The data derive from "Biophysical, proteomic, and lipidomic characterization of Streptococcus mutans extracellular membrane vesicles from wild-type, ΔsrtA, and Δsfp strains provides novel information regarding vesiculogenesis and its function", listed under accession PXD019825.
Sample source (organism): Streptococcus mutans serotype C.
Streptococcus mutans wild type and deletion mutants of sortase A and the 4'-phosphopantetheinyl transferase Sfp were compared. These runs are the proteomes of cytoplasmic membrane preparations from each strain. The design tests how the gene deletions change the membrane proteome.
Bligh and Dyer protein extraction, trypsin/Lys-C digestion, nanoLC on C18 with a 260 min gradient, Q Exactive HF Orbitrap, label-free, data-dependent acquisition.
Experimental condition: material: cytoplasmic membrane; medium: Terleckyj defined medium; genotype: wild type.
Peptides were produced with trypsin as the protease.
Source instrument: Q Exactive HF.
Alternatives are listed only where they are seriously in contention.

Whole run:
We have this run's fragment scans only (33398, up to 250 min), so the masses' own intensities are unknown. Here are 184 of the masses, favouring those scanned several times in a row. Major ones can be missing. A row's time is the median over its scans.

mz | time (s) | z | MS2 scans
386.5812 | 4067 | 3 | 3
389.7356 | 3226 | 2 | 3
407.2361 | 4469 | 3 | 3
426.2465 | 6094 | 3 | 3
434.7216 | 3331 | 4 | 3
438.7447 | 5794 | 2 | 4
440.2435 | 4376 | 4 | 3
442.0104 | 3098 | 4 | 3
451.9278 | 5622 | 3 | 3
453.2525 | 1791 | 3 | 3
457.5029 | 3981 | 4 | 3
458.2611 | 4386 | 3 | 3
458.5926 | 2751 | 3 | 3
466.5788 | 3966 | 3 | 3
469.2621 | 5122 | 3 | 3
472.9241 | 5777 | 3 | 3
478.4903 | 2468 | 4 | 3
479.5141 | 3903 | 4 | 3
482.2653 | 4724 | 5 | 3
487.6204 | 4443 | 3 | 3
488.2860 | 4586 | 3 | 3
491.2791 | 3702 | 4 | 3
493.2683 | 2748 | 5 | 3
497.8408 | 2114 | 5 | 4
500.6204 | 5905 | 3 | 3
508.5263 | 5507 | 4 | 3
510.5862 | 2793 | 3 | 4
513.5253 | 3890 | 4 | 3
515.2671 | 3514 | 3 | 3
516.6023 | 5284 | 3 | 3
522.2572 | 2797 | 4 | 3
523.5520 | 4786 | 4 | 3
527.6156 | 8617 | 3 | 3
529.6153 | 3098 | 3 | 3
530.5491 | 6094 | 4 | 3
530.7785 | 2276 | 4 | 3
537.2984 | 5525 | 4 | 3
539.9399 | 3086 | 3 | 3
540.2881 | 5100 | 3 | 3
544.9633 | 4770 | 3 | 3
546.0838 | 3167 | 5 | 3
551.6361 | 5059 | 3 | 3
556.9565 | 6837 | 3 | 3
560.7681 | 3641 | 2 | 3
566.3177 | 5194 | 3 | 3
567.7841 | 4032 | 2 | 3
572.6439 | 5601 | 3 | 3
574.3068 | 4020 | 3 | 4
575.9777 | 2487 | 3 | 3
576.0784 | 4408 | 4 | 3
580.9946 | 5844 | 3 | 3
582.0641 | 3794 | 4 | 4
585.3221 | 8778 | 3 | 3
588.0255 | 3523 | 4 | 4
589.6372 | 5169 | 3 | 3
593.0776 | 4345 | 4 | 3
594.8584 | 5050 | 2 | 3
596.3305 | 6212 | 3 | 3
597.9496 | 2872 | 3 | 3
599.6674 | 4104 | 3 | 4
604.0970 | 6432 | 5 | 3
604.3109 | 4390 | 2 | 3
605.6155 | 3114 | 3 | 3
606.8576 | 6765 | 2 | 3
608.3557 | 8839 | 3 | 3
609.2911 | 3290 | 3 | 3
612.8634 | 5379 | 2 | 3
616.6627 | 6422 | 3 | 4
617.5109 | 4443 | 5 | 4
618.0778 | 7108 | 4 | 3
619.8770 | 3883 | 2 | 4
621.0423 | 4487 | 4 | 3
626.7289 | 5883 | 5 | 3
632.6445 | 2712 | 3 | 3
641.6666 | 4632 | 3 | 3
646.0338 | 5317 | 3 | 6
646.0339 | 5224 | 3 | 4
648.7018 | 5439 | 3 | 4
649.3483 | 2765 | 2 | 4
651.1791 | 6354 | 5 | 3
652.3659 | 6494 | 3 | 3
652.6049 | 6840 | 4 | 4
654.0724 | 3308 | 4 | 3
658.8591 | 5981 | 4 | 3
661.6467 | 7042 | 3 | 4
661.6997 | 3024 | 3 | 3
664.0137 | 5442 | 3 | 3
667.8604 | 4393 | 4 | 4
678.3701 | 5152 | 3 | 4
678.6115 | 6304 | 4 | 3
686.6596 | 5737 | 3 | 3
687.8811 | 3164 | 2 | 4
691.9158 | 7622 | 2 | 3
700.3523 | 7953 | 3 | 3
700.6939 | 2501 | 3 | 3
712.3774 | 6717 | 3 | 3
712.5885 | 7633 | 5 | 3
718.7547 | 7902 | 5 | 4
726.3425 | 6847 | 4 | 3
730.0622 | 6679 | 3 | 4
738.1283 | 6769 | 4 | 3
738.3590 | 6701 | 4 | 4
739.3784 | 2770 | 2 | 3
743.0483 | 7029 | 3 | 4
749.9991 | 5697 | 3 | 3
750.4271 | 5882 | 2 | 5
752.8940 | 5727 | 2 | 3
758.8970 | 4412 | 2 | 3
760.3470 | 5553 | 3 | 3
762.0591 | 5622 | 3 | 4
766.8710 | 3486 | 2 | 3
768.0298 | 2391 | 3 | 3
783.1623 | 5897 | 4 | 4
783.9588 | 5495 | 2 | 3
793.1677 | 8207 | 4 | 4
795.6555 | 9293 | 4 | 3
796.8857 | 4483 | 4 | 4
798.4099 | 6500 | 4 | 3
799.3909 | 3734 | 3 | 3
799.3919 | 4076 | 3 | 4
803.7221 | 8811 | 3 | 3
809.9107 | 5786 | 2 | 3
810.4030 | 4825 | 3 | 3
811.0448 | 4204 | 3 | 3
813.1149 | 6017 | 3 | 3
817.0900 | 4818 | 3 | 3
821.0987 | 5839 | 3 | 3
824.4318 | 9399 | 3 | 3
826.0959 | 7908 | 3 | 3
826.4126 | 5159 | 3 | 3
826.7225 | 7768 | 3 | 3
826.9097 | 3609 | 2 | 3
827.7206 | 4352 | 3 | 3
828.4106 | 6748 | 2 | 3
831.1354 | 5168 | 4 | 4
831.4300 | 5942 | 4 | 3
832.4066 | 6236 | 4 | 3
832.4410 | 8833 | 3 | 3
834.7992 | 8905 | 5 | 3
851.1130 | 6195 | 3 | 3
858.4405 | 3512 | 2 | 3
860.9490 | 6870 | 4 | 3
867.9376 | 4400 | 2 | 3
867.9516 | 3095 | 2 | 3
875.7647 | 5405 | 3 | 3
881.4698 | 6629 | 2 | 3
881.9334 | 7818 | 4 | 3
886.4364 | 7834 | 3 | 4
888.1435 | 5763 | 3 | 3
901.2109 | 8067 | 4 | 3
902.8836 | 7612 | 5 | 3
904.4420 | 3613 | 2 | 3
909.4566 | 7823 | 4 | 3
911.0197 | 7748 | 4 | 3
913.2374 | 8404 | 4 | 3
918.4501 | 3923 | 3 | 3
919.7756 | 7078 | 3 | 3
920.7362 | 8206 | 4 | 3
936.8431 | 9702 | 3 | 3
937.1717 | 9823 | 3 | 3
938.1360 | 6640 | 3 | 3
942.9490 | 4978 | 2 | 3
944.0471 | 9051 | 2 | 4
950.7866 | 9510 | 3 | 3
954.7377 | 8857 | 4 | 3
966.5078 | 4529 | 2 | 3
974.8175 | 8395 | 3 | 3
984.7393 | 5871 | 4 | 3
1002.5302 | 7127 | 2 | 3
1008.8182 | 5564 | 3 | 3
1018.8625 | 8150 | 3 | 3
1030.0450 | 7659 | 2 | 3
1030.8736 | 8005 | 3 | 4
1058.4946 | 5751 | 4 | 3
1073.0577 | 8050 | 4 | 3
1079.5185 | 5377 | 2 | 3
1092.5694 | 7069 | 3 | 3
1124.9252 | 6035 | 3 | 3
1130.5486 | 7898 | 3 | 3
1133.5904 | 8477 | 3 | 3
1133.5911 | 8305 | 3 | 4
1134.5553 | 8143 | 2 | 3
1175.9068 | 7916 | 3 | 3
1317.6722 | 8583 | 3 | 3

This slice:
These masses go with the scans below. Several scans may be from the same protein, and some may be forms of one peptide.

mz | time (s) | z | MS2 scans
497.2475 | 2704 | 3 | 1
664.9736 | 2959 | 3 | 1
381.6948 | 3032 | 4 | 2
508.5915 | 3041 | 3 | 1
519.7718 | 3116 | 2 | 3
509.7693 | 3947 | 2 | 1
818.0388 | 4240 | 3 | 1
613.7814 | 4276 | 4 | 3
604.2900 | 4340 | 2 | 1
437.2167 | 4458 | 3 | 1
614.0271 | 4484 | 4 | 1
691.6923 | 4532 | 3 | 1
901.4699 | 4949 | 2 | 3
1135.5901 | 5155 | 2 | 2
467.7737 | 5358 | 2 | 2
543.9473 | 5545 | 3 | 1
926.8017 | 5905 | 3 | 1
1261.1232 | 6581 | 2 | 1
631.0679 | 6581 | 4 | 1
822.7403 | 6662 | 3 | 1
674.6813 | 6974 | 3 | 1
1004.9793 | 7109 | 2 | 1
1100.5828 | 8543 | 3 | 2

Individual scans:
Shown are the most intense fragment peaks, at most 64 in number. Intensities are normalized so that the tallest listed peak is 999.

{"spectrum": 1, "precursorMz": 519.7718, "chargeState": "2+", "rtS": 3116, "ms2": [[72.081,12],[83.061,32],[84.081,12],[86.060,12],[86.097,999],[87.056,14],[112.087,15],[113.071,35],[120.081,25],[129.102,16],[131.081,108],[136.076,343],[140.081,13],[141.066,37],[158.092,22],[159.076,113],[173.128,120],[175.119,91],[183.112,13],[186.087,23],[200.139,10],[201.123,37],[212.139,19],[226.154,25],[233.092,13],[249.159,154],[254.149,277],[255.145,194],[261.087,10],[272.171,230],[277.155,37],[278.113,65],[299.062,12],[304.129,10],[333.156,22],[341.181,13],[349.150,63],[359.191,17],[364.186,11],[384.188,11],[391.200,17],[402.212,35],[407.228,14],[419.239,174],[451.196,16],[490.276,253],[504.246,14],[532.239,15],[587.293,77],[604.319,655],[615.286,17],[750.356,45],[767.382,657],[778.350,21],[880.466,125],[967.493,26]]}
Marked peaks:
m/z 86.097: immonium L/I
m/z 87.056: immonium N
m/z 112.087: immonium R-NH3
m/z 120.081: immonium F
m/z 131.081: a2+
m/z 136.076: immonium Y
m/z 141.066: b2-H2O+
m/z 158.092: y1-NH3+
m/z 159.076: b2+
m/z 173.128: internal SL-CO
m/z 175.119: y1+
m/z 183.112: internal SL-H2O
m/z 186.087: internal NA
m/z 201.123: internal SL
m/z 249.159: internal LY-CO
m/z 254.149: b3-H2O+
m/z 255.145: y2-NH3+
m/z 272.171: y2+
m/z 277.155: internal LY
m/z 278.113: internal YN
m/z 333.156: internal NAF
m/z 349.150: internal YNA
m/z 364.186: internal SLY
m/z 391.200: internal LYN
m/z 402.212: y3-NH3+
m/z 419.239: y3+
m/z 490.276: y4+
m/z 532.239: b5-NH3+
m/z 587.293: y5-NH3+
m/z 604.319: y5+
m/z 880.466: y7+
m/z 967.493: y8+
What it could be: {"ASLYNAFPR": "almost certain, 99%"}
Protein: Phosphoserine aminotransferase (serC, Q8DSV3)

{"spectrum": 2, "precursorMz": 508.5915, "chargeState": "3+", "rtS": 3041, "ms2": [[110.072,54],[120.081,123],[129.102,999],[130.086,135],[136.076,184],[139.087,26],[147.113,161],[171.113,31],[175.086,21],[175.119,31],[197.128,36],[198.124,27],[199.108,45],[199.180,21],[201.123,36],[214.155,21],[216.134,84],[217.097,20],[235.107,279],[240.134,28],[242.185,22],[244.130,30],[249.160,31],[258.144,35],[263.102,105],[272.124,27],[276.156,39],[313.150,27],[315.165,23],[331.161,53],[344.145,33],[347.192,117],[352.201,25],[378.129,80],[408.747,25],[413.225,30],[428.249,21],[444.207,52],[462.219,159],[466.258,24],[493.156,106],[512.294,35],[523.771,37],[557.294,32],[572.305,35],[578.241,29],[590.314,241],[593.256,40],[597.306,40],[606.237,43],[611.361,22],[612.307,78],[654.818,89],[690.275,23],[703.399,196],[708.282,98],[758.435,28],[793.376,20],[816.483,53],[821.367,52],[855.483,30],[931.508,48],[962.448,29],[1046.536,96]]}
Marked peaks:
m/z 120.081: immonium F
m/z 129.102: y1-H2O+
m/z 130.086: y1-NH3+
m/z 147.113: y1+
m/z 198.124: b2-H2O+
m/z 199.108: b2-NH3+
m/z 216.134: b2+
m/z 235.107: internal DF-CO
m/z 242.185: internal IK
m/z 244.130: internal KD
m/z 258.144: y2-H2O+
m/z 263.102: internal DF
m/z 276.156: y2+
m/z 313.150: b3-H2O+
m/z 315.165: internal KDA
m/z 331.161: b3+
m/z 344.145: internal DDI
m/z 347.192: y3+
m/z 352.201: y6++
m/z 378.129: internal DFD
m/z 408.747: y7++
m/z 428.249: internal IKDA
m/z 444.207: y4-H2O+
m/z 462.219: y4+
m/z 466.258: y8++
m/z 493.156: internal DFDD
m/z 523.771: y9++
m/z 572.305: y5-H2O+
m/z 590.314: y5+
m/z 593.256: b5+
m/z 597.306: y10++
m/z 654.818: y11++
m/z 690.275: b6-H2O+
m/z 703.399: y6+
m/z 708.282: b6+
m/z 793.376: a7+
m/z 816.483: y7+
m/z 821.367: b7+
m/z 931.508: y8+
m/z 1046.536: y9+
What it could be: {"SKDFDDIIKDAEK": "almost certain, 99%"}
Protein: Phosphoserine aminotransferase (serC, Q8DSV3)

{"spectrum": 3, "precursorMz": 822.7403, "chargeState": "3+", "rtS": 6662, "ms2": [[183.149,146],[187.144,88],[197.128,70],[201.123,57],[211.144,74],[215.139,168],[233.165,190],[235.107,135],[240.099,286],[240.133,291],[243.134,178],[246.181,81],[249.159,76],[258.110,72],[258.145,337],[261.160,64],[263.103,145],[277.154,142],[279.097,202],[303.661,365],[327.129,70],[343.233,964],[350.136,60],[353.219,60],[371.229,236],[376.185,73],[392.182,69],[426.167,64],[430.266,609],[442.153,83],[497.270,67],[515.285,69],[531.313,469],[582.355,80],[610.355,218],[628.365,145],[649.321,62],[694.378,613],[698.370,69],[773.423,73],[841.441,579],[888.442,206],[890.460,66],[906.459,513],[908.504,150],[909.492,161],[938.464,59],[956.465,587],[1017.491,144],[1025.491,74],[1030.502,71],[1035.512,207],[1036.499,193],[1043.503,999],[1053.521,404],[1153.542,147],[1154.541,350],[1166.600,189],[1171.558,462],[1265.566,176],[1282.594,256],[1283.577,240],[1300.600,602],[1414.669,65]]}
Marked peaks:
m/z 197.128: internal PV
m/z 215.139: internal IE-CO
m/z 233.165: internal FI-CO
m/z 235.107: internal DF-CO
m/z 240.099: internal EQ-H2O
m/z 240.133: b2-H2O+
m/z 243.134: internal IE
m/z 246.181: y2+
m/z 249.159: internal LY-CO
m/z 258.110: internal EQ
m/z 258.145: b2+
m/z 261.160: internal FI
m/z 263.103: internal DF
m/z 277.154: internal LY
m/z 279.097: internal YD
m/z 343.233: y3+
m/z 350.136: internal SDF
m/z 371.229: internal SGLL
m/z 376.185: internal DFI
m/z 392.182: internal LYD
m/z 426.167: internal YDF
m/z 430.266: y4+
m/z 497.270: b5-H2O+
m/z 515.285: b5+
m/z 531.313: y5+
m/z 610.355: b6-H2O+
m/z 628.365: b6+
m/z 694.378: y6+
m/z 773.423: b7-H2O+
m/z 841.441: y7+
m/z 888.442: b8-H2O+
m/z 906.459: b8+
m/z 938.464: y8-H2O+
m/z 956.465: y8+
m/z 1025.491: y9-H2O+
m/z 1035.512: b9-H2O+
m/z 1036.499: b9-NH3+
m/z 1043.503: y9+
m/z 1053.521: b9+
m/z 1153.542: y10-H2O+
m/z 1154.541: y10-NH3+
m/z 1166.600: b10+
m/z 1171.558: y10+
m/z 1282.594: y11-H2O+
m/z 1283.577: y11-NH3+
m/z 1300.600: y11+
What it could be: {"EKSGLLYDFIEQSDFYTSPVK": "almost certain, 99%"}
Protein: Phosphoserine aminotransferase (serC, Q8DSV3)

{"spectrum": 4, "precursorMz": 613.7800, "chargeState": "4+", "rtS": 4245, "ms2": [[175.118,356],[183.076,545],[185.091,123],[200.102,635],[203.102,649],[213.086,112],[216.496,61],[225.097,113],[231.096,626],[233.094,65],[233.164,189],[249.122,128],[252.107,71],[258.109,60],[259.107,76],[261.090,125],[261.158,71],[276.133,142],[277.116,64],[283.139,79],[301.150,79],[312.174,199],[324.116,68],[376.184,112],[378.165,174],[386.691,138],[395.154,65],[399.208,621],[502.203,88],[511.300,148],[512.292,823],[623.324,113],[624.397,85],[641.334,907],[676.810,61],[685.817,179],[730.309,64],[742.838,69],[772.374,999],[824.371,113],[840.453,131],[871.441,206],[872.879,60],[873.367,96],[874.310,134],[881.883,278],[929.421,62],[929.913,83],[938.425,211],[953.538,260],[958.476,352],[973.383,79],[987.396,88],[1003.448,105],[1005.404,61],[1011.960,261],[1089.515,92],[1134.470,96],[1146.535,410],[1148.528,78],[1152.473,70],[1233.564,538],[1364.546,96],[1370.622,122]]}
Marked peaks:
m/z 175.118: y1+
m/z 183.076: b2-NH3+
m/z 200.102: b2+
m/z 203.102: internal TE-CO
m/z 213.086: internal TE-H2O
m/z 225.097: internal HS
m/z 231.096: internal TE
m/z 233.094: internal ME-CO
m/z 233.164: internal FL-CO
m/z 249.122: internal EF-CO
m/z 252.107: internal NH
m/z 259.107: internal EF-H2O
m/z 261.090: internal ME
m/z 261.158: internal FL
m/z 277.116: internal EF
m/z 283.139: b3-H2O+
m/z 301.150: b3+
m/z 312.174: y2+
m/z 376.184: internal FLD
m/z 378.165: internal TEF
m/z 386.691: y6++
m/z 399.208: y3+
m/z 502.203: internal YNHS
m/z 512.292: y4+
m/z 623.324: y5-H2O+
m/z 641.334: y5+
m/z 676.810: y12-H2O++
m/z 685.817: y12++
m/z 742.838: y13++
m/z 772.374: y6+
m/z 824.371: y14++
m/z 871.441: y7+
m/z 872.879: y15-H2O++
m/z 873.367: y15-NH3++
m/z 881.883: y15++
m/z 929.421: y16-H2O++
m/z 929.913: y16-NH3++
m/z 938.425: y16++
m/z 958.476: y8+
m/z 1003.448: y17-NH3++
m/z 1011.960: y17++
m/z 1089.515: y9+
m/z 1146.535: y10+
m/z 1233.564: y11+
m/z 1370.622: y12+
What it could be: {"AQTEFLDYNHSGMSVMELSHR": "almost certain, 99%"}
Protein: Phosphoserine aminotransferase (serC, Q8DSV3)

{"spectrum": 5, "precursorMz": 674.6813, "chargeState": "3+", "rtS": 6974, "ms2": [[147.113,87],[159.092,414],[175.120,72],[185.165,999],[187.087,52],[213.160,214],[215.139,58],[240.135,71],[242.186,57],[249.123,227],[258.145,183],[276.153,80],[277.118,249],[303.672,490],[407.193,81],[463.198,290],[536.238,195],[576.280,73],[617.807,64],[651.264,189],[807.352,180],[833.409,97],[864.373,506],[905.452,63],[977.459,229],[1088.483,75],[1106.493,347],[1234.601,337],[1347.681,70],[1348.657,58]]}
Marked peaks:
m/z 147.113: y1+
m/z 159.092: immonium W
m/z 185.165: a2+
m/z 213.160: b2+
m/z 242.186: internal LK
m/z 249.123: internal FE-CO
m/z 258.145: y2-H2O+
m/z 276.153: y2+
m/z 277.118: internal FE
m/z 407.193: y3+
m/z 463.198: internal FEW
m/z 536.238: y4+
m/z 576.280: internal FEWL
m/z 617.807: y11++
m/z 651.264: y5+
m/z 807.352: y7+
m/z 864.373: y8+
m/z 905.452: y15++
m/z 977.459: y9+
m/z 1088.483: y10-H2O+
m/z 1106.493: y10+
m/z 1234.601: y11+
m/z 1347.681: y12+
What it could be: {"LVFEWLKELGGVDEMEK": "almost certain, 99%"}
Protein: Phosphoserine aminotransferase (serC, Q8DSV3)

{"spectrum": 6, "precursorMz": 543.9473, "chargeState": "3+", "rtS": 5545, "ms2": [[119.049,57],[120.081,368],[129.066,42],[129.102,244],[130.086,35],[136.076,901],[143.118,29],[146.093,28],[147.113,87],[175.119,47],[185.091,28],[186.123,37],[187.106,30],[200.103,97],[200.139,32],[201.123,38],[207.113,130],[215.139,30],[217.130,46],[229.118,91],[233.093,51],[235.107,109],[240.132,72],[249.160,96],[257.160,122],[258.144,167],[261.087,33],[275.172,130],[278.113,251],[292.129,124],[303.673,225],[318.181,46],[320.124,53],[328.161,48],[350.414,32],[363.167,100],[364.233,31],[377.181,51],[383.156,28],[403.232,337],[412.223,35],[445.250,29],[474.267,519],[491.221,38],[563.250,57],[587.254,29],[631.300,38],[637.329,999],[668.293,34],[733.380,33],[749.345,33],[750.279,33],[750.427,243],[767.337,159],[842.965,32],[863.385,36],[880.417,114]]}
Marked peaks:
m/z 120.081: immonium F
m/z 129.066: internal AG
m/z 129.102: y1-H2O+
m/z 130.086: y1-NH3+
m/z 136.076: immonium Y
m/z 147.113: y1+
m/z 200.103: internal AQ
m/z 207.113: internal YA-CO
m/z 235.107: internal YA
m/z 257.160: y2-H2O+
m/z 258.144: y2-NH3+
m/z 261.087: b2-NH3+
m/z 275.172: y2+
m/z 278.113: b2+
m/z 292.129: internal YAG
m/z 318.181: internal FGL
m/z 320.124: internal DFG
m/z 328.161: internal AGAQ
m/z 363.167: internal YAGA
m/z 377.181: b3+
m/z 403.232: y4+
m/z 474.267: y5+
m/z 563.250: b5+
m/z 637.329: y6+
m/z 733.380: y7-NH3+
m/z 750.427: y7+
m/z 767.337: b7+
m/z 863.385: b8-NH3+
m/z 880.417: b8+
What it could be: {"YNVADFGLIYAGAQK": "almost certain, 99%"}
Protein: Phosphoserine aminotransferase (serC, Q8DSV3)

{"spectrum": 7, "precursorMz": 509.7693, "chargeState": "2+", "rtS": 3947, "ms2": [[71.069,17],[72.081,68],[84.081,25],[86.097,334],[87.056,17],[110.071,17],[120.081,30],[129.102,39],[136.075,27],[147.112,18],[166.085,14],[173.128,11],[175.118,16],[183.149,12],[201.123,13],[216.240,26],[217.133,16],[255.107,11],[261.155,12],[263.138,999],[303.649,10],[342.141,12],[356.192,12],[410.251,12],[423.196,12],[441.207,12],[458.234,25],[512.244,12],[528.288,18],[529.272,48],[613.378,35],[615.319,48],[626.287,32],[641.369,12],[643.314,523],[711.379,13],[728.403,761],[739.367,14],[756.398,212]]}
Marked peaks:
m/z 72.081: immonium V
m/z 86.097: immonium L/I
m/z 87.056: immonium N
m/z 120.081: immonium F
m/z 166.085: y1+
m/z 255.107: b2-NH3+
m/z 263.138: y2+
m/z 342.141: b3-NH3+
m/z 441.207: b4-NH3+
m/z 458.234: b4+
m/z 512.244: b5-NH3+
m/z 529.272: b5+
m/z 615.319: a6+
m/z 626.287: b6-NH3+
m/z 643.314: b6+
m/z 728.403: a7+
m/z 739.367: b7-NH3+
m/z 756.398: b7+
What it could be: {"DRSVANIPF": "almost certain, 99%"}
Protein: Phosphoserine aminotransferase (serC, Q8DSV3)

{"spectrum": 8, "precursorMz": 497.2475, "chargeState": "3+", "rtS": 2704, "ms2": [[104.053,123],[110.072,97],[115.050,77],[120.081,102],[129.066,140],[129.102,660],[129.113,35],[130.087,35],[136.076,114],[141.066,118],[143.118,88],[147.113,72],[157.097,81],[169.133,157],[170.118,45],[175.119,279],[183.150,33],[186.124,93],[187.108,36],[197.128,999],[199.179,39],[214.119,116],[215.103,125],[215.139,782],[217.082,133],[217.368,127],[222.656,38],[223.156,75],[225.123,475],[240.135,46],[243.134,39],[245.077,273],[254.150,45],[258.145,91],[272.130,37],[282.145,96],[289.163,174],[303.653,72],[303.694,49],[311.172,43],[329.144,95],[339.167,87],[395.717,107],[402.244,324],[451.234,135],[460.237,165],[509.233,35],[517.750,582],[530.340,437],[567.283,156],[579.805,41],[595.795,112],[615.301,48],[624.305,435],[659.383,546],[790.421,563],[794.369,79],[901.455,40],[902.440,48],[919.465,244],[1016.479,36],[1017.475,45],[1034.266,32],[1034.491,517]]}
Marked peaks:
m/z 104.053: immonium M
m/z 115.050: internal GG
m/z 129.102: internal GV-CO
m/z 129.113: immonium R
m/z 157.097: internal GV
m/z 175.119: y1+
m/z 187.108: internal VD-CO
m/z 214.119: internal GGV
m/z 215.103: internal VD
m/z 215.139: a2+
m/z 217.082: internal DE-CO
m/z 225.123: b2-H2O+
m/z 240.135: internal EK-H2O
m/z 243.134: b2+
m/z 245.077: internal DE
m/z 258.145: internal EK
m/z 282.145: b3-H2O+
m/z 289.163: y2+
m/z 329.144: internal GGVD
m/z 339.167: b4-H2O+
m/z 395.717: y6++
m/z 402.244: y3+
m/z 451.234: y7-H2O++
m/z 460.237: y7++
m/z 509.233: y8-NH3++
m/z 517.750: y8++
m/z 530.340: y4+
m/z 567.283: y9++
m/z 595.795: y10++
m/z 615.301: y11-H2O++
m/z 624.305: y11++
m/z 659.383: y5+
m/z 790.421: y6+
m/z 901.455: y7-H2O+
m/z 902.440: y7-NH3+
m/z 919.465: y7+
m/z 1016.479: y8-H2O+
m/z 1017.475: y8-NH3+
m/z 1034.491: y8+
What it could be: {"ELGGVDEMEKINR": "almost certain, 99%"}
Protein: Phosphoserine aminotransferase (serC, Q8DSV3)

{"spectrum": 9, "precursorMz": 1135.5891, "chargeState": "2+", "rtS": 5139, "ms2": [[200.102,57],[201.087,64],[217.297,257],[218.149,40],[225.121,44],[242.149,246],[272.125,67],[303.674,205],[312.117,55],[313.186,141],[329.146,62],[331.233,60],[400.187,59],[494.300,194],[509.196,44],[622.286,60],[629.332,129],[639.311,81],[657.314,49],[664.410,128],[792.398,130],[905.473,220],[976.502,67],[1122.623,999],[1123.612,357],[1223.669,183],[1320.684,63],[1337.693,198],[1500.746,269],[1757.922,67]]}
Marked peaks:
m/z 200.102: internal QA
m/z 201.087: internal AE
m/z 218.149: y2+
m/z 225.121: b2-NH3+
m/z 242.149: b2+
m/z 272.125: internal AEA
m/z 313.186: b3+
m/z 329.146: internal QAE
m/z 331.233: y3+
m/z 494.300: y4+
m/z 629.332: internal PPTYGI
m/z 639.311: b7-H2O+
m/z 657.314: b7+
m/z 664.410: y6+
m/z 1122.623: y10+
m/z 1223.669: y11+
m/z 1320.684: y12-NH3+
m/z 1337.693: y12+
m/z 1500.746: y13+
m/z 1757.922: y16+
What it could be: {"IQAEAGSLYNTPPTYGIYIAK": "almost certain, 99%"}
Protein: Phosphoserine aminotransferase (serC, Q8DSV3)

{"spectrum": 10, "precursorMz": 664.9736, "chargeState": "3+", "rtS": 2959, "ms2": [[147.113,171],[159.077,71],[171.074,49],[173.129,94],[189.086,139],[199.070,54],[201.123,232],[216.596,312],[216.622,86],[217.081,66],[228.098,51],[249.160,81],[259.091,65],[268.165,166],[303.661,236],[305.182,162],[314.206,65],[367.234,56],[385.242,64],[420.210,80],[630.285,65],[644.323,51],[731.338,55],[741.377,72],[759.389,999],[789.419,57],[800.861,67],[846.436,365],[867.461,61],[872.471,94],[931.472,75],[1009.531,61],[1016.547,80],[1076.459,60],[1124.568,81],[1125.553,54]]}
Marked peaks:
m/z 147.113: y1+
m/z 159.077: b2+
m/z 189.086: internal SE-CO
m/z 199.070: internal SE-H2O
m/z 201.123: y2-NH3+
m/z 217.081: internal SE
m/z 228.098: b3-H2O+
m/z 259.091: internal EE
m/z 305.182: y3+
m/z 420.210: y4+
m/z 644.323: y11++
m/z 741.377: y7-H2O+
m/z 759.389: y7+
m/z 872.471: y8+
m/z 1009.531: y9+
m/z 1124.568: y10+
What it could be: {"ASSEETTYDHIPEIDSAK": "almost certain, 99%"}
Protein: Phosphoserine aminotransferase (serC, Q8DSV3)

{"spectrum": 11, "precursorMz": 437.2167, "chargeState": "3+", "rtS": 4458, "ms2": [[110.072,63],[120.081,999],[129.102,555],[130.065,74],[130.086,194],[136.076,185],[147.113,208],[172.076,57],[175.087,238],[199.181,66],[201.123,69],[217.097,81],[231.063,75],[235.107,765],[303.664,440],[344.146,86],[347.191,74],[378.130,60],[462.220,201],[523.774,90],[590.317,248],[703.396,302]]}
Marked peaks:
m/z 120.081: immonium F
m/z 129.102: y1-H2O+
m/z 130.086: y1-NH3+
m/z 147.113: y1+
m/z 231.063: internal DD
m/z 235.107: a2+
m/z 344.146: internal DDI
m/z 347.191: y3+
m/z 378.130: b3+
m/z 462.220: y4+
m/z 523.774: y9++
m/z 590.317: y5+
m/z 703.396: y6+
What it could be: {"DFDDIIKDAEK picked at isotope +1": "almost certain, 99%"}
Protein: Phosphoserine aminotransferase (serC, Q8DSV3)

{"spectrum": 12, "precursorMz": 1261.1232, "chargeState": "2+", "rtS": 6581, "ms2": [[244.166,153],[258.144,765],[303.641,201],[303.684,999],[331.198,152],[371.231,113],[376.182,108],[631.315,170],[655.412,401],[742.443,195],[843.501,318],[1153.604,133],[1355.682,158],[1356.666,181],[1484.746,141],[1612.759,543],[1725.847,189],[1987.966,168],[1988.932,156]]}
Marked peaks:
m/z 244.166: y2+
m/z 258.144: b3+
m/z 331.198: y3+
m/z 371.231: b4+
m/z 631.315: b6-H2O+
m/z 655.412: y6+
m/z 742.443: y7+
m/z 843.501: y8+
m/z 1153.604: y10+
m/z 1355.682: y12+
m/z 1612.759: y14+
m/z 1725.847: y15+
m/z 1987.966: y17+
What it could be: {"SGLLYDFIEQSDFYTSPVKSPK": "almost certain, 99%"}
Protein: Phosphoserine aminotransferase (serC, Q8DSV3)

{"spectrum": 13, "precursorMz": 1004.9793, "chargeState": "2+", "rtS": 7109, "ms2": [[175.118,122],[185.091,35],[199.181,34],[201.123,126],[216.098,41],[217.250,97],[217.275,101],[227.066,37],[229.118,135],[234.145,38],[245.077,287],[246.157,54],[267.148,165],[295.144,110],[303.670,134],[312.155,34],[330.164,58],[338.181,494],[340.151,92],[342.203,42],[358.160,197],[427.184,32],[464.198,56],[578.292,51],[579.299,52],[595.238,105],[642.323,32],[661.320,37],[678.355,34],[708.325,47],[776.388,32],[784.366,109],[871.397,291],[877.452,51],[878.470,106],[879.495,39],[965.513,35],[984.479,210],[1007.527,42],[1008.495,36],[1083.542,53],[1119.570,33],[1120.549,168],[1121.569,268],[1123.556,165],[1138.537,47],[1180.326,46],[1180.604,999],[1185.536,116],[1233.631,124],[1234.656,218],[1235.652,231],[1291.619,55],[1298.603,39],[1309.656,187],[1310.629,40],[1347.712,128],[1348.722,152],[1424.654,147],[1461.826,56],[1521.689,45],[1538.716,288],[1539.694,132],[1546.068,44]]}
Marked peaks:
m/z 175.118: y1+
m/z 201.123: internal LS
m/z 227.066: b2-H2O+
m/z 229.118: internal DL
m/z 245.077: b2+
m/z 330.164: a3+
m/z 338.181: y2+
m/z 340.151: b3-H2O+
m/z 342.203: internal DLL
m/z 358.160: b3+
m/z 784.366: y6+
m/z 871.397: y7+
m/z 984.479: y8+
m/z 1083.542: y9+
m/z 1120.549: b10-H2O+
m/z 1180.604: y10+
m/z 1291.619: y11-H2O+
m/z 1309.656: y11+
m/z 1424.654: y12+
m/z 1521.689: y13-NH3+
m/z 1538.716: y13+
What it could be: {"EDLLNDEPVLSSMLDYR": "almost certain, 99%"}
Protein: Phosphoserine aminotransferase (serC, Q8DSV3)
Likely interfering peptide: FFLDNTKVDQQYTLLSQVYIMDDSK [z=3] - y2+ 234.145, b2+ 295.144, y4+ 464.198, y5+ 595.238, y6+ 708.325, b8+ 965.513, y10+ 1185.536

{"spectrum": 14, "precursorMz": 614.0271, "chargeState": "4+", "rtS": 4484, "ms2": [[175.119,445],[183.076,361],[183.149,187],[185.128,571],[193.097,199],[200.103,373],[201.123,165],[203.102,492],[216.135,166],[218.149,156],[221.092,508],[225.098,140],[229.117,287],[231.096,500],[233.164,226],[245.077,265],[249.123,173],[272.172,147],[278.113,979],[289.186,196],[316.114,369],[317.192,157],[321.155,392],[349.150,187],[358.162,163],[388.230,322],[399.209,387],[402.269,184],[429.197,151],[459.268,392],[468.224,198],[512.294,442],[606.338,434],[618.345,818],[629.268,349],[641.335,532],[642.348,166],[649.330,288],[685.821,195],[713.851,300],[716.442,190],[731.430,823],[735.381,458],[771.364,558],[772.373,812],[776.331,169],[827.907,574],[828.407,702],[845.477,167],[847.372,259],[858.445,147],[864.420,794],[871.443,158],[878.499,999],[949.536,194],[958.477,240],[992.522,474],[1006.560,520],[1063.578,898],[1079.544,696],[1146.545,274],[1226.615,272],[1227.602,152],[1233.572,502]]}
Compared with scan 4, this peptide measures about 0.99 Da heavier. The peaks in common include that scan's y4+, y5+, y6+, y7+, y8+, y10+, y11+ and y12++.
Marked peaks:
m/z 175.119: y1+
m/z 183.076: b2-NH3+
m/z 200.103: b2+
m/z 399.209: y3+
m/z 512.294: y4+
m/z 641.335: y5+
m/z 685.821: y12++
m/z 772.373: y6+
m/z 871.443: y7+
m/z 958.477: y8+
m/z 1146.545: y10+
m/z 1233.572: y11+
What it could be: {"AQTEFLDYN(deam)HSGMSVMELSHR": "more likely than not, 65%", "AQTEFLDYNHSGMSVMELSHR picked at isotope +1": "less likely, 20%"}
Protein: Phosphoserine aminotransferase (serC, Q8DSV3)

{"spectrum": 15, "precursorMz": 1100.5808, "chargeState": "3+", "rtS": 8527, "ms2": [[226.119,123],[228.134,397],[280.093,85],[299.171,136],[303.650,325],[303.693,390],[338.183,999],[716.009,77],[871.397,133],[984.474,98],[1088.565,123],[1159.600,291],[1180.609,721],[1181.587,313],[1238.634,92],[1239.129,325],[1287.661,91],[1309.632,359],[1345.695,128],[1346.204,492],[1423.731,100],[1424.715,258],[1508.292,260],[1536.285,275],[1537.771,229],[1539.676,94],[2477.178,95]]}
Compared with scan 13, the neutral mass is about 1290.78 Da heavier. The peaks in common include that scan's y2+, y7+, y8+, y10+ and y11+.
Marked peaks:
m/z 226.119: internal GPA
m/z 228.134: b2+
m/z 338.183: y2+
m/z 871.397: y7+
m/z 984.474: y8+
m/z 1180.609: y10+
m/z 1239.129: y21++
m/z 1309.632: y11+
m/z 1346.204: y23++
m/z 1508.292: y27++
m/z 1539.676: y13+
What it could be: {"NIGPAGVTIVIVREDLLN(deam)DEPVLSSMLDYR": "more likely than not, 65%", "NIGPAGVTIVIVREDLLNDEPVLSSMLDYR picked at isotope +1": "less likely, 10%"}
Protein: Phosphoserine aminotransferase (serC, Q8DSV3), if the peptide is right

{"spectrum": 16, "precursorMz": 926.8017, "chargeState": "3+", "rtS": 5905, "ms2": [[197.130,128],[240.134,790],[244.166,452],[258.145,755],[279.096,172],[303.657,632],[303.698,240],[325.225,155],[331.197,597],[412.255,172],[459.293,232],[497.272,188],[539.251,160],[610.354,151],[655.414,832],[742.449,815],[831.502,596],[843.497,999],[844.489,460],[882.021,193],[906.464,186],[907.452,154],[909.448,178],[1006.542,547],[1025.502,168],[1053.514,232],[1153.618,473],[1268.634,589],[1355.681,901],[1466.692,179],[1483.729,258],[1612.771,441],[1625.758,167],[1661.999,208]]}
Against scan 12, this peptide measures about 257.15 Da heavier. Recurring here: scan 12's y2+, y3+, y6+, y7+, y8+, y10+, y12+ and y14+.
Marked peaks:
m/z 197.130: internal PV
m/z 240.134: b2-H2O+
m/z 244.166: y2+
m/z 258.145: b2+
m/z 279.096: internal YD
m/z 325.225: internal PVK
m/z 331.197: y3+
m/z 412.255: internal SPVK
m/z 459.293: y4+
m/z 497.272: b5-H2O+
m/z 539.251: internal LYDF
m/z 610.354: b6-H2O+
m/z 655.414: y6+
m/z 742.449: y7+
m/z 843.497: y8+
m/z 906.464: b8+
m/z 1006.542: y9+
m/z 1053.514: b9+
m/z 1153.618: y10+
m/z 1268.634: y11+
m/z 1355.681: y12+
m/z 1466.692: y13-NH3+
m/z 1483.729: y13+
m/z 1612.771: y14+
m/z 1625.758: b14+
What it could be: {"EKSGLLYDFIEQSDFYTSPVKSPK": "almost certain, 99%"}
Protein: Phosphoserine aminotransferase (serC, Q8DSV3)

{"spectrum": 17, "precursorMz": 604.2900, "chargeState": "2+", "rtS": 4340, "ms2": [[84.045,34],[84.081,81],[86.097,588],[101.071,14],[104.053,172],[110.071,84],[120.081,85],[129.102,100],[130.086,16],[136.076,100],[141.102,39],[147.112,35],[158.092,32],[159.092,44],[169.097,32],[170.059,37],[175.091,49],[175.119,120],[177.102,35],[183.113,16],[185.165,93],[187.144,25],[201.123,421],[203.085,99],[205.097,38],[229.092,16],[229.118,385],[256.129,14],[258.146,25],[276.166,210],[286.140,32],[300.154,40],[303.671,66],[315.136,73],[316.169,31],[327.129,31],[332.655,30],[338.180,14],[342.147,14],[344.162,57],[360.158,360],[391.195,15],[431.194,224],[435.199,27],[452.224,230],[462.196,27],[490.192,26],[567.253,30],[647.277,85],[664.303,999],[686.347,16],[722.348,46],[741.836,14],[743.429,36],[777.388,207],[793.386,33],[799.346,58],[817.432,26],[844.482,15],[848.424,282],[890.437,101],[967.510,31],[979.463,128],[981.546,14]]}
Marked peaks:
m/z 86.097: immonium L/I
m/z 104.053: immonium M
m/z 136.076: immonium Y
m/z 158.092: y1-NH3+
m/z 175.091: internal MA-CO
m/z 175.119: y1+
m/z 201.123: a2+
m/z 203.085: internal MA
m/z 229.118: b2+
m/z 316.169: internal LMA
m/z 327.129: internal PDN
m/z 332.655: y5++
m/z 338.180: y2+
m/z 342.147: b3-H2O+
m/z 360.158: b3+
m/z 431.194: b4+
m/z 435.199: y3-NH3+
m/z 452.224: y3+
m/z 490.192: internal PDNY
m/z 567.253: y4+
m/z 647.277: y5-NH3+
m/z 664.303: y5+
m/z 777.388: y6+
m/z 848.424: y7+
m/z 979.463: y8+
What it could be: {"DLMAIPDNYR": "almost certain, 99%"}
Protein: Phosphoserine aminotransferase (serC, Q8DSV3)
Likely interfering peptide: GFIPASMIDTR [z=2] - b2+ 205.097, y2+ 276.166, y3+ 391.195, y6+ 722.348, y7+ 793.386, y8+ 890.437

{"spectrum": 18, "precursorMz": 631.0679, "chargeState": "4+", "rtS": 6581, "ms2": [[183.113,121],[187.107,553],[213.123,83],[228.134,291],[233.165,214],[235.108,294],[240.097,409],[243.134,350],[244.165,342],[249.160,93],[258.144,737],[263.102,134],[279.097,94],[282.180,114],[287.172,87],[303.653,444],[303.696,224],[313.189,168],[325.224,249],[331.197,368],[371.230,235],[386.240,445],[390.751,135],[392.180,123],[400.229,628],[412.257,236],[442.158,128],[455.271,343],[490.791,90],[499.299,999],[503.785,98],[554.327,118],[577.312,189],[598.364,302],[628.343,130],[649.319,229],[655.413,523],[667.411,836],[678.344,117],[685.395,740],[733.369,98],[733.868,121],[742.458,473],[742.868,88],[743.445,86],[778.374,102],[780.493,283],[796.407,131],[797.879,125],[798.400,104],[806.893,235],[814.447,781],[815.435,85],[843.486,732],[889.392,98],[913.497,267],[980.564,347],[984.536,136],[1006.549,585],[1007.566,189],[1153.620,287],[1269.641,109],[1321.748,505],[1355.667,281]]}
The same neutral mass as scan 12, at another charge and at about the same time. Shared peaks include scan 12's b4+, y2+, y3+, y6+, y7+, y8+, y10+ and y12+.
Marked peaks:
m/z 244.165: y2+
m/z 258.144: b3+
m/z 313.189: y3-H2O+
m/z 325.224: internal PVK
m/z 331.197: y3+
m/z 371.230: b4+
m/z 392.180: internal LYD
m/z 412.257: internal SPVK
m/z 503.785: y9++
m/z 577.312: y10++
m/z 649.319: b6+
m/z 655.413: y6+
m/z 678.344: y12++
m/z 733.369: y13-H2O++
m/z 733.868: y13-NH3++
m/z 742.458: y7+
m/z 778.374: b7-H2O+
m/z 797.879: y14-H2O++
m/z 806.893: y14++
m/z 843.486: y8+
m/z 1006.549: y9+
m/z 1153.620: y10+
m/z 1355.667: y12+
What it could be: {"SGLLYDFIEQSDFYTSPVKSPK": "almost certain, 99%"}
Protein: Phosphoserine aminotransferase (serC, Q8DSV3)

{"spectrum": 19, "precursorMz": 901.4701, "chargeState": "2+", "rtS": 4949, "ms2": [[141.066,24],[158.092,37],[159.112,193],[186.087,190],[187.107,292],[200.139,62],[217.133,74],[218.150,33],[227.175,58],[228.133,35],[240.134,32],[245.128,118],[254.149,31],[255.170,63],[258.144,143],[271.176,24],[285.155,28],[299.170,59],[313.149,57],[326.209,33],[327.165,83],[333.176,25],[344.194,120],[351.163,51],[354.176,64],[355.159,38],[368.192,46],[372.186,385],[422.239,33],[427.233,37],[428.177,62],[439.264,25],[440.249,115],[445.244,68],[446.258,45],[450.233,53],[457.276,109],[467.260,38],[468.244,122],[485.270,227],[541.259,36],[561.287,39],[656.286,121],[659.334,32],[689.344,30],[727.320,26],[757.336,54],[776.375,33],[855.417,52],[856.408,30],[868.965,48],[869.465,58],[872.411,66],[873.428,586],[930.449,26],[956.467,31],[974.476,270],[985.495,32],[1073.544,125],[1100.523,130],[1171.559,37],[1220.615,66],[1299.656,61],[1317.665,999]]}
Marked peaks:
m/z 158.092: internal AN-CO
m/z 159.112: a2+
m/z 186.087: internal AN
m/z 187.107: b2+
m/z 200.139: y2-H2O+
m/z 217.133: internal PF-CO
m/z 218.150: y2+
m/z 228.133: internal NI
m/z 240.134: b3-H2O+
m/z 245.128: internal PF
m/z 258.144: b3+
m/z 285.155: internal VAN
m/z 299.170: internal ANI
m/z 313.149: internal PSQ
m/z 333.176: y3+
m/z 344.194: a4+
m/z 354.176: b4-H2O+
m/z 355.159: b4-NH3+
m/z 372.186: b4+
m/z 428.177: internal PSQD
m/z 445.244: internal PFVT
m/z 446.258: y4+
m/z 457.276: a5+
m/z 467.260: b5-H2O+
m/z 468.244: b5-NH3+
m/z 485.270: b5+
m/z 541.259: internal PSQDL
m/z 561.287: y5+
m/z 656.286: internal PSQDLD
m/z 659.334: y12++
m/z 689.344: y6+
m/z 776.375: y7+
m/z 855.417: y8-H2O+
m/z 856.408: y8-NH3+
m/z 873.428: y8+
m/z 956.467: y9-H2O+
m/z 974.476: y9+
m/z 1073.544: y10+
m/z 1220.615: y11+
m/z 1299.656: y12-H2O+
m/z 1317.665: y12+
What it could be: {"SVANIPFVTPSQDLDAK": "almost certain, 99%"}
Protein: Phosphoserine aminotransferase (serC, Q8DSV3)

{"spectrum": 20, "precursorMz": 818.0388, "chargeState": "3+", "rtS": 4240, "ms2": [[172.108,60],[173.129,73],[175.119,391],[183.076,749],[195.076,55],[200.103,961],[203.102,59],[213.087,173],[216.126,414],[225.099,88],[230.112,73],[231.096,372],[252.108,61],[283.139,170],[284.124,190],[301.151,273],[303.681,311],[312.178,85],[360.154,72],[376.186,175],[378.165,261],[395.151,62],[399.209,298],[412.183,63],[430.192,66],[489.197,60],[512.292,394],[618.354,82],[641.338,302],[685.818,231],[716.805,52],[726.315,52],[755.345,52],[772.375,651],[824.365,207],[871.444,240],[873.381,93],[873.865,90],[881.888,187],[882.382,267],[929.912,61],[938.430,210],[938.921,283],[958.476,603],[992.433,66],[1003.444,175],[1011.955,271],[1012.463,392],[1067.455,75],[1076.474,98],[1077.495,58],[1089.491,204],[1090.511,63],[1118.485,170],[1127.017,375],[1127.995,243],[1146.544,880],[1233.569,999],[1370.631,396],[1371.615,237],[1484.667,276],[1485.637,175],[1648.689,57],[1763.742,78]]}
The same neutral mass as scan 4, in a different charge state and at about the same time. Recurring here: that scan's y10+, y11+, y12+, y12++, y14++, y15++, y16++ and y17++.
Marked peaks:
m/z 172.108: a2+
m/z 175.119: y1+
m/z 183.076: b2-NH3+
m/z 200.103: b2+
m/z 203.102: internal TE-CO
m/z 213.087: internal TE-H2O
m/z 225.099: internal HS
m/z 230.112: internal QT
m/z 231.096: internal TE
m/z 252.108: internal NH
m/z 283.139: b3-H2O+
m/z 284.124: b3-NH3+
m/z 301.151: b3+
m/z 312.178: y2+
m/z 360.154: internal TEF-H2O
m/z 376.186: internal FLD
m/z 378.165: internal TEF
m/z 399.209: y3+
m/z 412.183: b4-H2O+
m/z 430.192: b4+
m/z 512.292: y4+
m/z 641.338: y5+
m/z 685.818: y12++
m/z 755.345: y6-NH3+
m/z 772.375: y6+
m/z 824.365: y14++
m/z 871.444: y7+
m/z 873.381: y15-NH3++
m/z 881.888: y15++
m/z 882.382: y15++ iso1
m/z 929.912: y16-NH3++
m/z 938.430: y16++
m/z 958.476: y8+
m/z 1003.444: y17-NH3++
m/z 1011.955: y17++
m/z 1012.463: y17++ iso1
m/z 1076.474: y18++
m/z 1118.485: y19-NH3++
m/z 1127.017: y19++
m/z 1146.544: y10+
m/z 1233.569: y11+
m/z 1370.631: y12+
m/z 1484.667: y13+
What it could be: {"AQTEFLDYNHSGMSVMELSHR": "almost certain, 99%"}
Protein: Phosphoserine aminotransferase (serC, Q8DSV3)

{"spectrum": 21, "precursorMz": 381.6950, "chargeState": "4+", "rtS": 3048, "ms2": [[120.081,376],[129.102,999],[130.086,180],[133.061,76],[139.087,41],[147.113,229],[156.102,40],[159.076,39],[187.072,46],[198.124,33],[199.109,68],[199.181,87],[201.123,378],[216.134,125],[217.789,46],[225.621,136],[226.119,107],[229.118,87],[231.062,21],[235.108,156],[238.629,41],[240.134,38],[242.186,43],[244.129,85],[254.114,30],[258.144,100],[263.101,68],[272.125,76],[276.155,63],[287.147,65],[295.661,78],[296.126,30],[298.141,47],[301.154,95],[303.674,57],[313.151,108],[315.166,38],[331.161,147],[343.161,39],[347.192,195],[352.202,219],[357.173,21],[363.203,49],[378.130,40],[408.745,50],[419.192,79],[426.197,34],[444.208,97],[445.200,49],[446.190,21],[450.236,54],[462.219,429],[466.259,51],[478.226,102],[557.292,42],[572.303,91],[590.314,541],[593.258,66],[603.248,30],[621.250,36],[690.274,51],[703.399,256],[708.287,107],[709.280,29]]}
Same neutral mass as scan 2, at another charge and at about the same time. Shared peaks include scan 2's y2+, y3+, y4+, y5+, y6+, y6++, y7++ and y8++.
Marked peaks:
m/z 120.081: immonium F
m/z 129.102: y1-H2O+
m/z 130.086: y1-NH3+
m/z 147.113: y1+
m/z 159.076: internal DA-CO
m/z 187.072: internal DA
m/z 198.124: b2-H2O+
m/z 199.109: b2-NH3+
m/z 201.123: internal DI-CO
m/z 216.134: b2+
m/z 229.118: internal DI
m/z 231.062: internal DD
m/z 235.108: internal DF-CO
m/z 242.186: internal IK
m/z 244.129: internal KD
m/z 258.144: y2-H2O+
m/z 263.101: internal DF
m/z 276.155: y2+
m/z 287.147: y5-NH3++
m/z 295.661: y5++
m/z 313.151: b3-H2O+
m/z 315.166: internal KDA
m/z 331.161: b3+
m/z 347.192: y3+
m/z 352.202: y6++
m/z 378.130: internal DFD
m/z 408.745: y7++
m/z 444.208: y4-H2O+
m/z 450.236: a4+
m/z 462.219: y4+
m/z 466.259: y8++
m/z 478.226: b4+
m/z 572.303: y5-H2O+
m/z 590.314: y5+
m/z 593.258: b5+
m/z 690.274: b6-H2O+
m/z 703.399: y6+
m/z 708.287: b6+
What it could be: {"SKDFDDIIKDAEK": "almost certain, 99%"}
Protein: Phosphoserine aminotransferase (serC, Q8DSV3)

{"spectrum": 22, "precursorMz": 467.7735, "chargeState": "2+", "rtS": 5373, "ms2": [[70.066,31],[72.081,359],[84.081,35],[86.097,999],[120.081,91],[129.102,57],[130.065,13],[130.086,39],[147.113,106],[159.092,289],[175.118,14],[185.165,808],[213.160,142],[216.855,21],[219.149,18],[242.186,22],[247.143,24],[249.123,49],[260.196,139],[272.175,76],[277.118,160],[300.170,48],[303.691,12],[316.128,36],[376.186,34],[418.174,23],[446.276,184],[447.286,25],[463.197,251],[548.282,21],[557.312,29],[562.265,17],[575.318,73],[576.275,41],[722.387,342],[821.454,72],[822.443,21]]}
Against scan 5, this peptide measures about 1087.49 Da lighter. Recurring here: scan 5's b2+ and y1+. Moved by the same mass: that scan's y12+ to 260.196 (y2+ here).
Marked peaks:
m/z 72.081: immonium V
m/z 84.081: immonium K-NH3
m/z 86.097: immonium L/I
m/z 120.081: immonium F
m/z 129.102: y1-H2O+
m/z 130.086: y1-NH3+
m/z 147.113: y1+
m/z 159.092: immonium W
m/z 185.165: a2+
m/z 213.160: b2+
m/z 219.149: internal VF-CO
m/z 242.186: y2-H2O+
m/z 247.143: internal VF
m/z 249.123: internal FE-CO
m/z 260.196: y2+
m/z 272.175: internal WL-CO
m/z 277.118: internal FE
m/z 300.170: internal WL
m/z 316.128: internal EW
m/z 376.186: internal VFE
m/z 446.276: y3+
m/z 463.197: internal FEW
m/z 557.312: y4-H2O+
m/z 562.265: internal VFEW
m/z 575.318: y4+
m/z 722.387: y5+
m/z 821.454: y6+
What it could be: {"LVFEWLK": "almost certain, 99%"}
Protein: Phosphoserine aminotransferase (serC, Q8DSV3)

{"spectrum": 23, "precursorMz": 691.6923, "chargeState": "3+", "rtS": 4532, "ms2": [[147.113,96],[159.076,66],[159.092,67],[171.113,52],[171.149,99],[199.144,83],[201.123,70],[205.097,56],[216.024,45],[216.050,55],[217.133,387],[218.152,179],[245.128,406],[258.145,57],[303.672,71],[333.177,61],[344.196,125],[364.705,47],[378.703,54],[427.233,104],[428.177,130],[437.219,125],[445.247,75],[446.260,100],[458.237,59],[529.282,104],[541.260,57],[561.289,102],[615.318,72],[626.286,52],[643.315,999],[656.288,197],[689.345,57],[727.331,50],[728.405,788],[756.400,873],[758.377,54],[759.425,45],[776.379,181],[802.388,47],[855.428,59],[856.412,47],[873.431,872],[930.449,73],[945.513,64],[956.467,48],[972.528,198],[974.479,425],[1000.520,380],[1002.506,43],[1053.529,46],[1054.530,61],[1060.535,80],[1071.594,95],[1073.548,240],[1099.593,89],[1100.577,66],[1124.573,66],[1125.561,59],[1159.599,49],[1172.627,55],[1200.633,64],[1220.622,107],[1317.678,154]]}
Compared with scan 19, the neutral mass is about 271.13 Da heavier. Recurring here: that scan's y5+, y6+, y7+, y8+, y9+, y10+, y11+ and y12+. Moved by the same mass: scan 19's b2+ to 458.237 (b4+ here), b4+ to 643.315 (b6+ here), b5+ to 756.400 (b7+ here).
Marked peaks:
m/z 147.113: y1+
m/z 171.113: internal VA
m/z 201.123: y2-NH3+
m/z 217.133: internal PF-CO
m/z 218.152: y2+
m/z 245.128: internal PF
m/z 258.145: internal SVA
m/z 333.177: y3+
m/z 344.196: internal PFV
m/z 378.703: b7++
m/z 427.233: b8++
m/z 428.177: internal PSQD
m/z 437.219: y8++
m/z 445.247: internal PFVT
m/z 446.260: y4+
m/z 458.237: b4+
m/z 541.260: internal PSQDL
m/z 561.289: y5+
m/z 615.318: a6+
m/z 626.286: b6-NH3+
m/z 643.315: b6+
m/z 656.288: internal PSQDLD
m/z 689.345: y6+
m/z 728.405: a7+
m/z 756.400: b7+
m/z 776.379: y7+
m/z 855.428: y8-H2O+
m/z 856.412: y8-NH3+
m/z 873.431: y8+
m/z 956.467: y9-H2O+
m/z 972.528: a9+
m/z 974.479: y9+
m/z 1000.520: b9+
m/z 1071.594: a10+
m/z 1073.548: y10+
m/z 1099.593: b10+
m/z 1200.633: b11+
m/z 1220.622: y11+
m/z 1317.678: y12+
What it could be: {"DRSVANIPFVTPSQDLDAK": "almost certain, 99%"}
Protein: Phosphoserine aminotransferase (serC, Q8DSV3)

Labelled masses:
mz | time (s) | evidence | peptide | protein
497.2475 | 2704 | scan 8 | ELGGVDEMEKINR | serC
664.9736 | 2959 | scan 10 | ASSEETTYDHIPEIDSAK | serC
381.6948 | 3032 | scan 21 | SKDFDDIIKDAEK | serC
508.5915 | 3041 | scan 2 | SKDFDDIIKDAEK | serC
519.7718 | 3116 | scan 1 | ASLYNAFPR | serC
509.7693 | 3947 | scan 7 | DRSVANIPF | serC
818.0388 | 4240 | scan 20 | AQTEFLDYNHSGMSVMELSHR | serC
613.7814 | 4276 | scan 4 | AQTEFLDYNHSGMSVMELSHR | serC
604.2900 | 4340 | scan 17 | DLMAIPDNYR | serC
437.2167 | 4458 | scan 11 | DFDDIIKDAEK picked at isotope +1 | serC
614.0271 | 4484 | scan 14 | AQTEFLDYN(deam)HSGMSVMELSHR (uncertain) | serC
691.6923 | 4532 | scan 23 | DRSVANIPFVTPSQDLDAK | serC
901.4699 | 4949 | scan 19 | SVANIPFVTPSQDLDAK | serC
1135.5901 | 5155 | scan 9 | IQAEAGSLYNTPPTYGIYIAK | serC
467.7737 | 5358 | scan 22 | LVFEWLK | serC
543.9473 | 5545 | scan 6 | YNVADFGLIYAGAQK | serC
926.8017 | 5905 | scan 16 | EKSGLLYDFIEQSDFYTSPVKSPK | serC
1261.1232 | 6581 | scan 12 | SGLLYDFIEQSDFYTSPVKSPK | serC
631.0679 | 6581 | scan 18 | SGLLYDFIEQSDFYTSPVKSPK | serC
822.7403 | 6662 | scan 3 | EKSGLLYDFIEQSDFYTSPVK | serC
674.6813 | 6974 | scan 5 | LVFEWLKELGGVDEMEK | serC
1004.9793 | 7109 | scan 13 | EDLLNDEPVLSSMLDYR | serC
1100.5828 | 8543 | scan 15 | NIGPAGVTIVIVREDLLN(deam)DEPVLSSMLDYR (uncertain) | serC, if the peptide is right

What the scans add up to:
- Scans 1, 2, 3, 4, 5, 6, 7, 8, 9, 10, 11, 12, 13, 14, 16, 17, 18, 19, 20, 21, 22 and 23: 18 peptides of Phosphoserine aminotransferase (serC, Q8DSV3). These scans cover residues 21-54, 58-67, 123-140, 185-199, 213-313 and 337-345 of its 363 residues. Scan 15 may belong here too.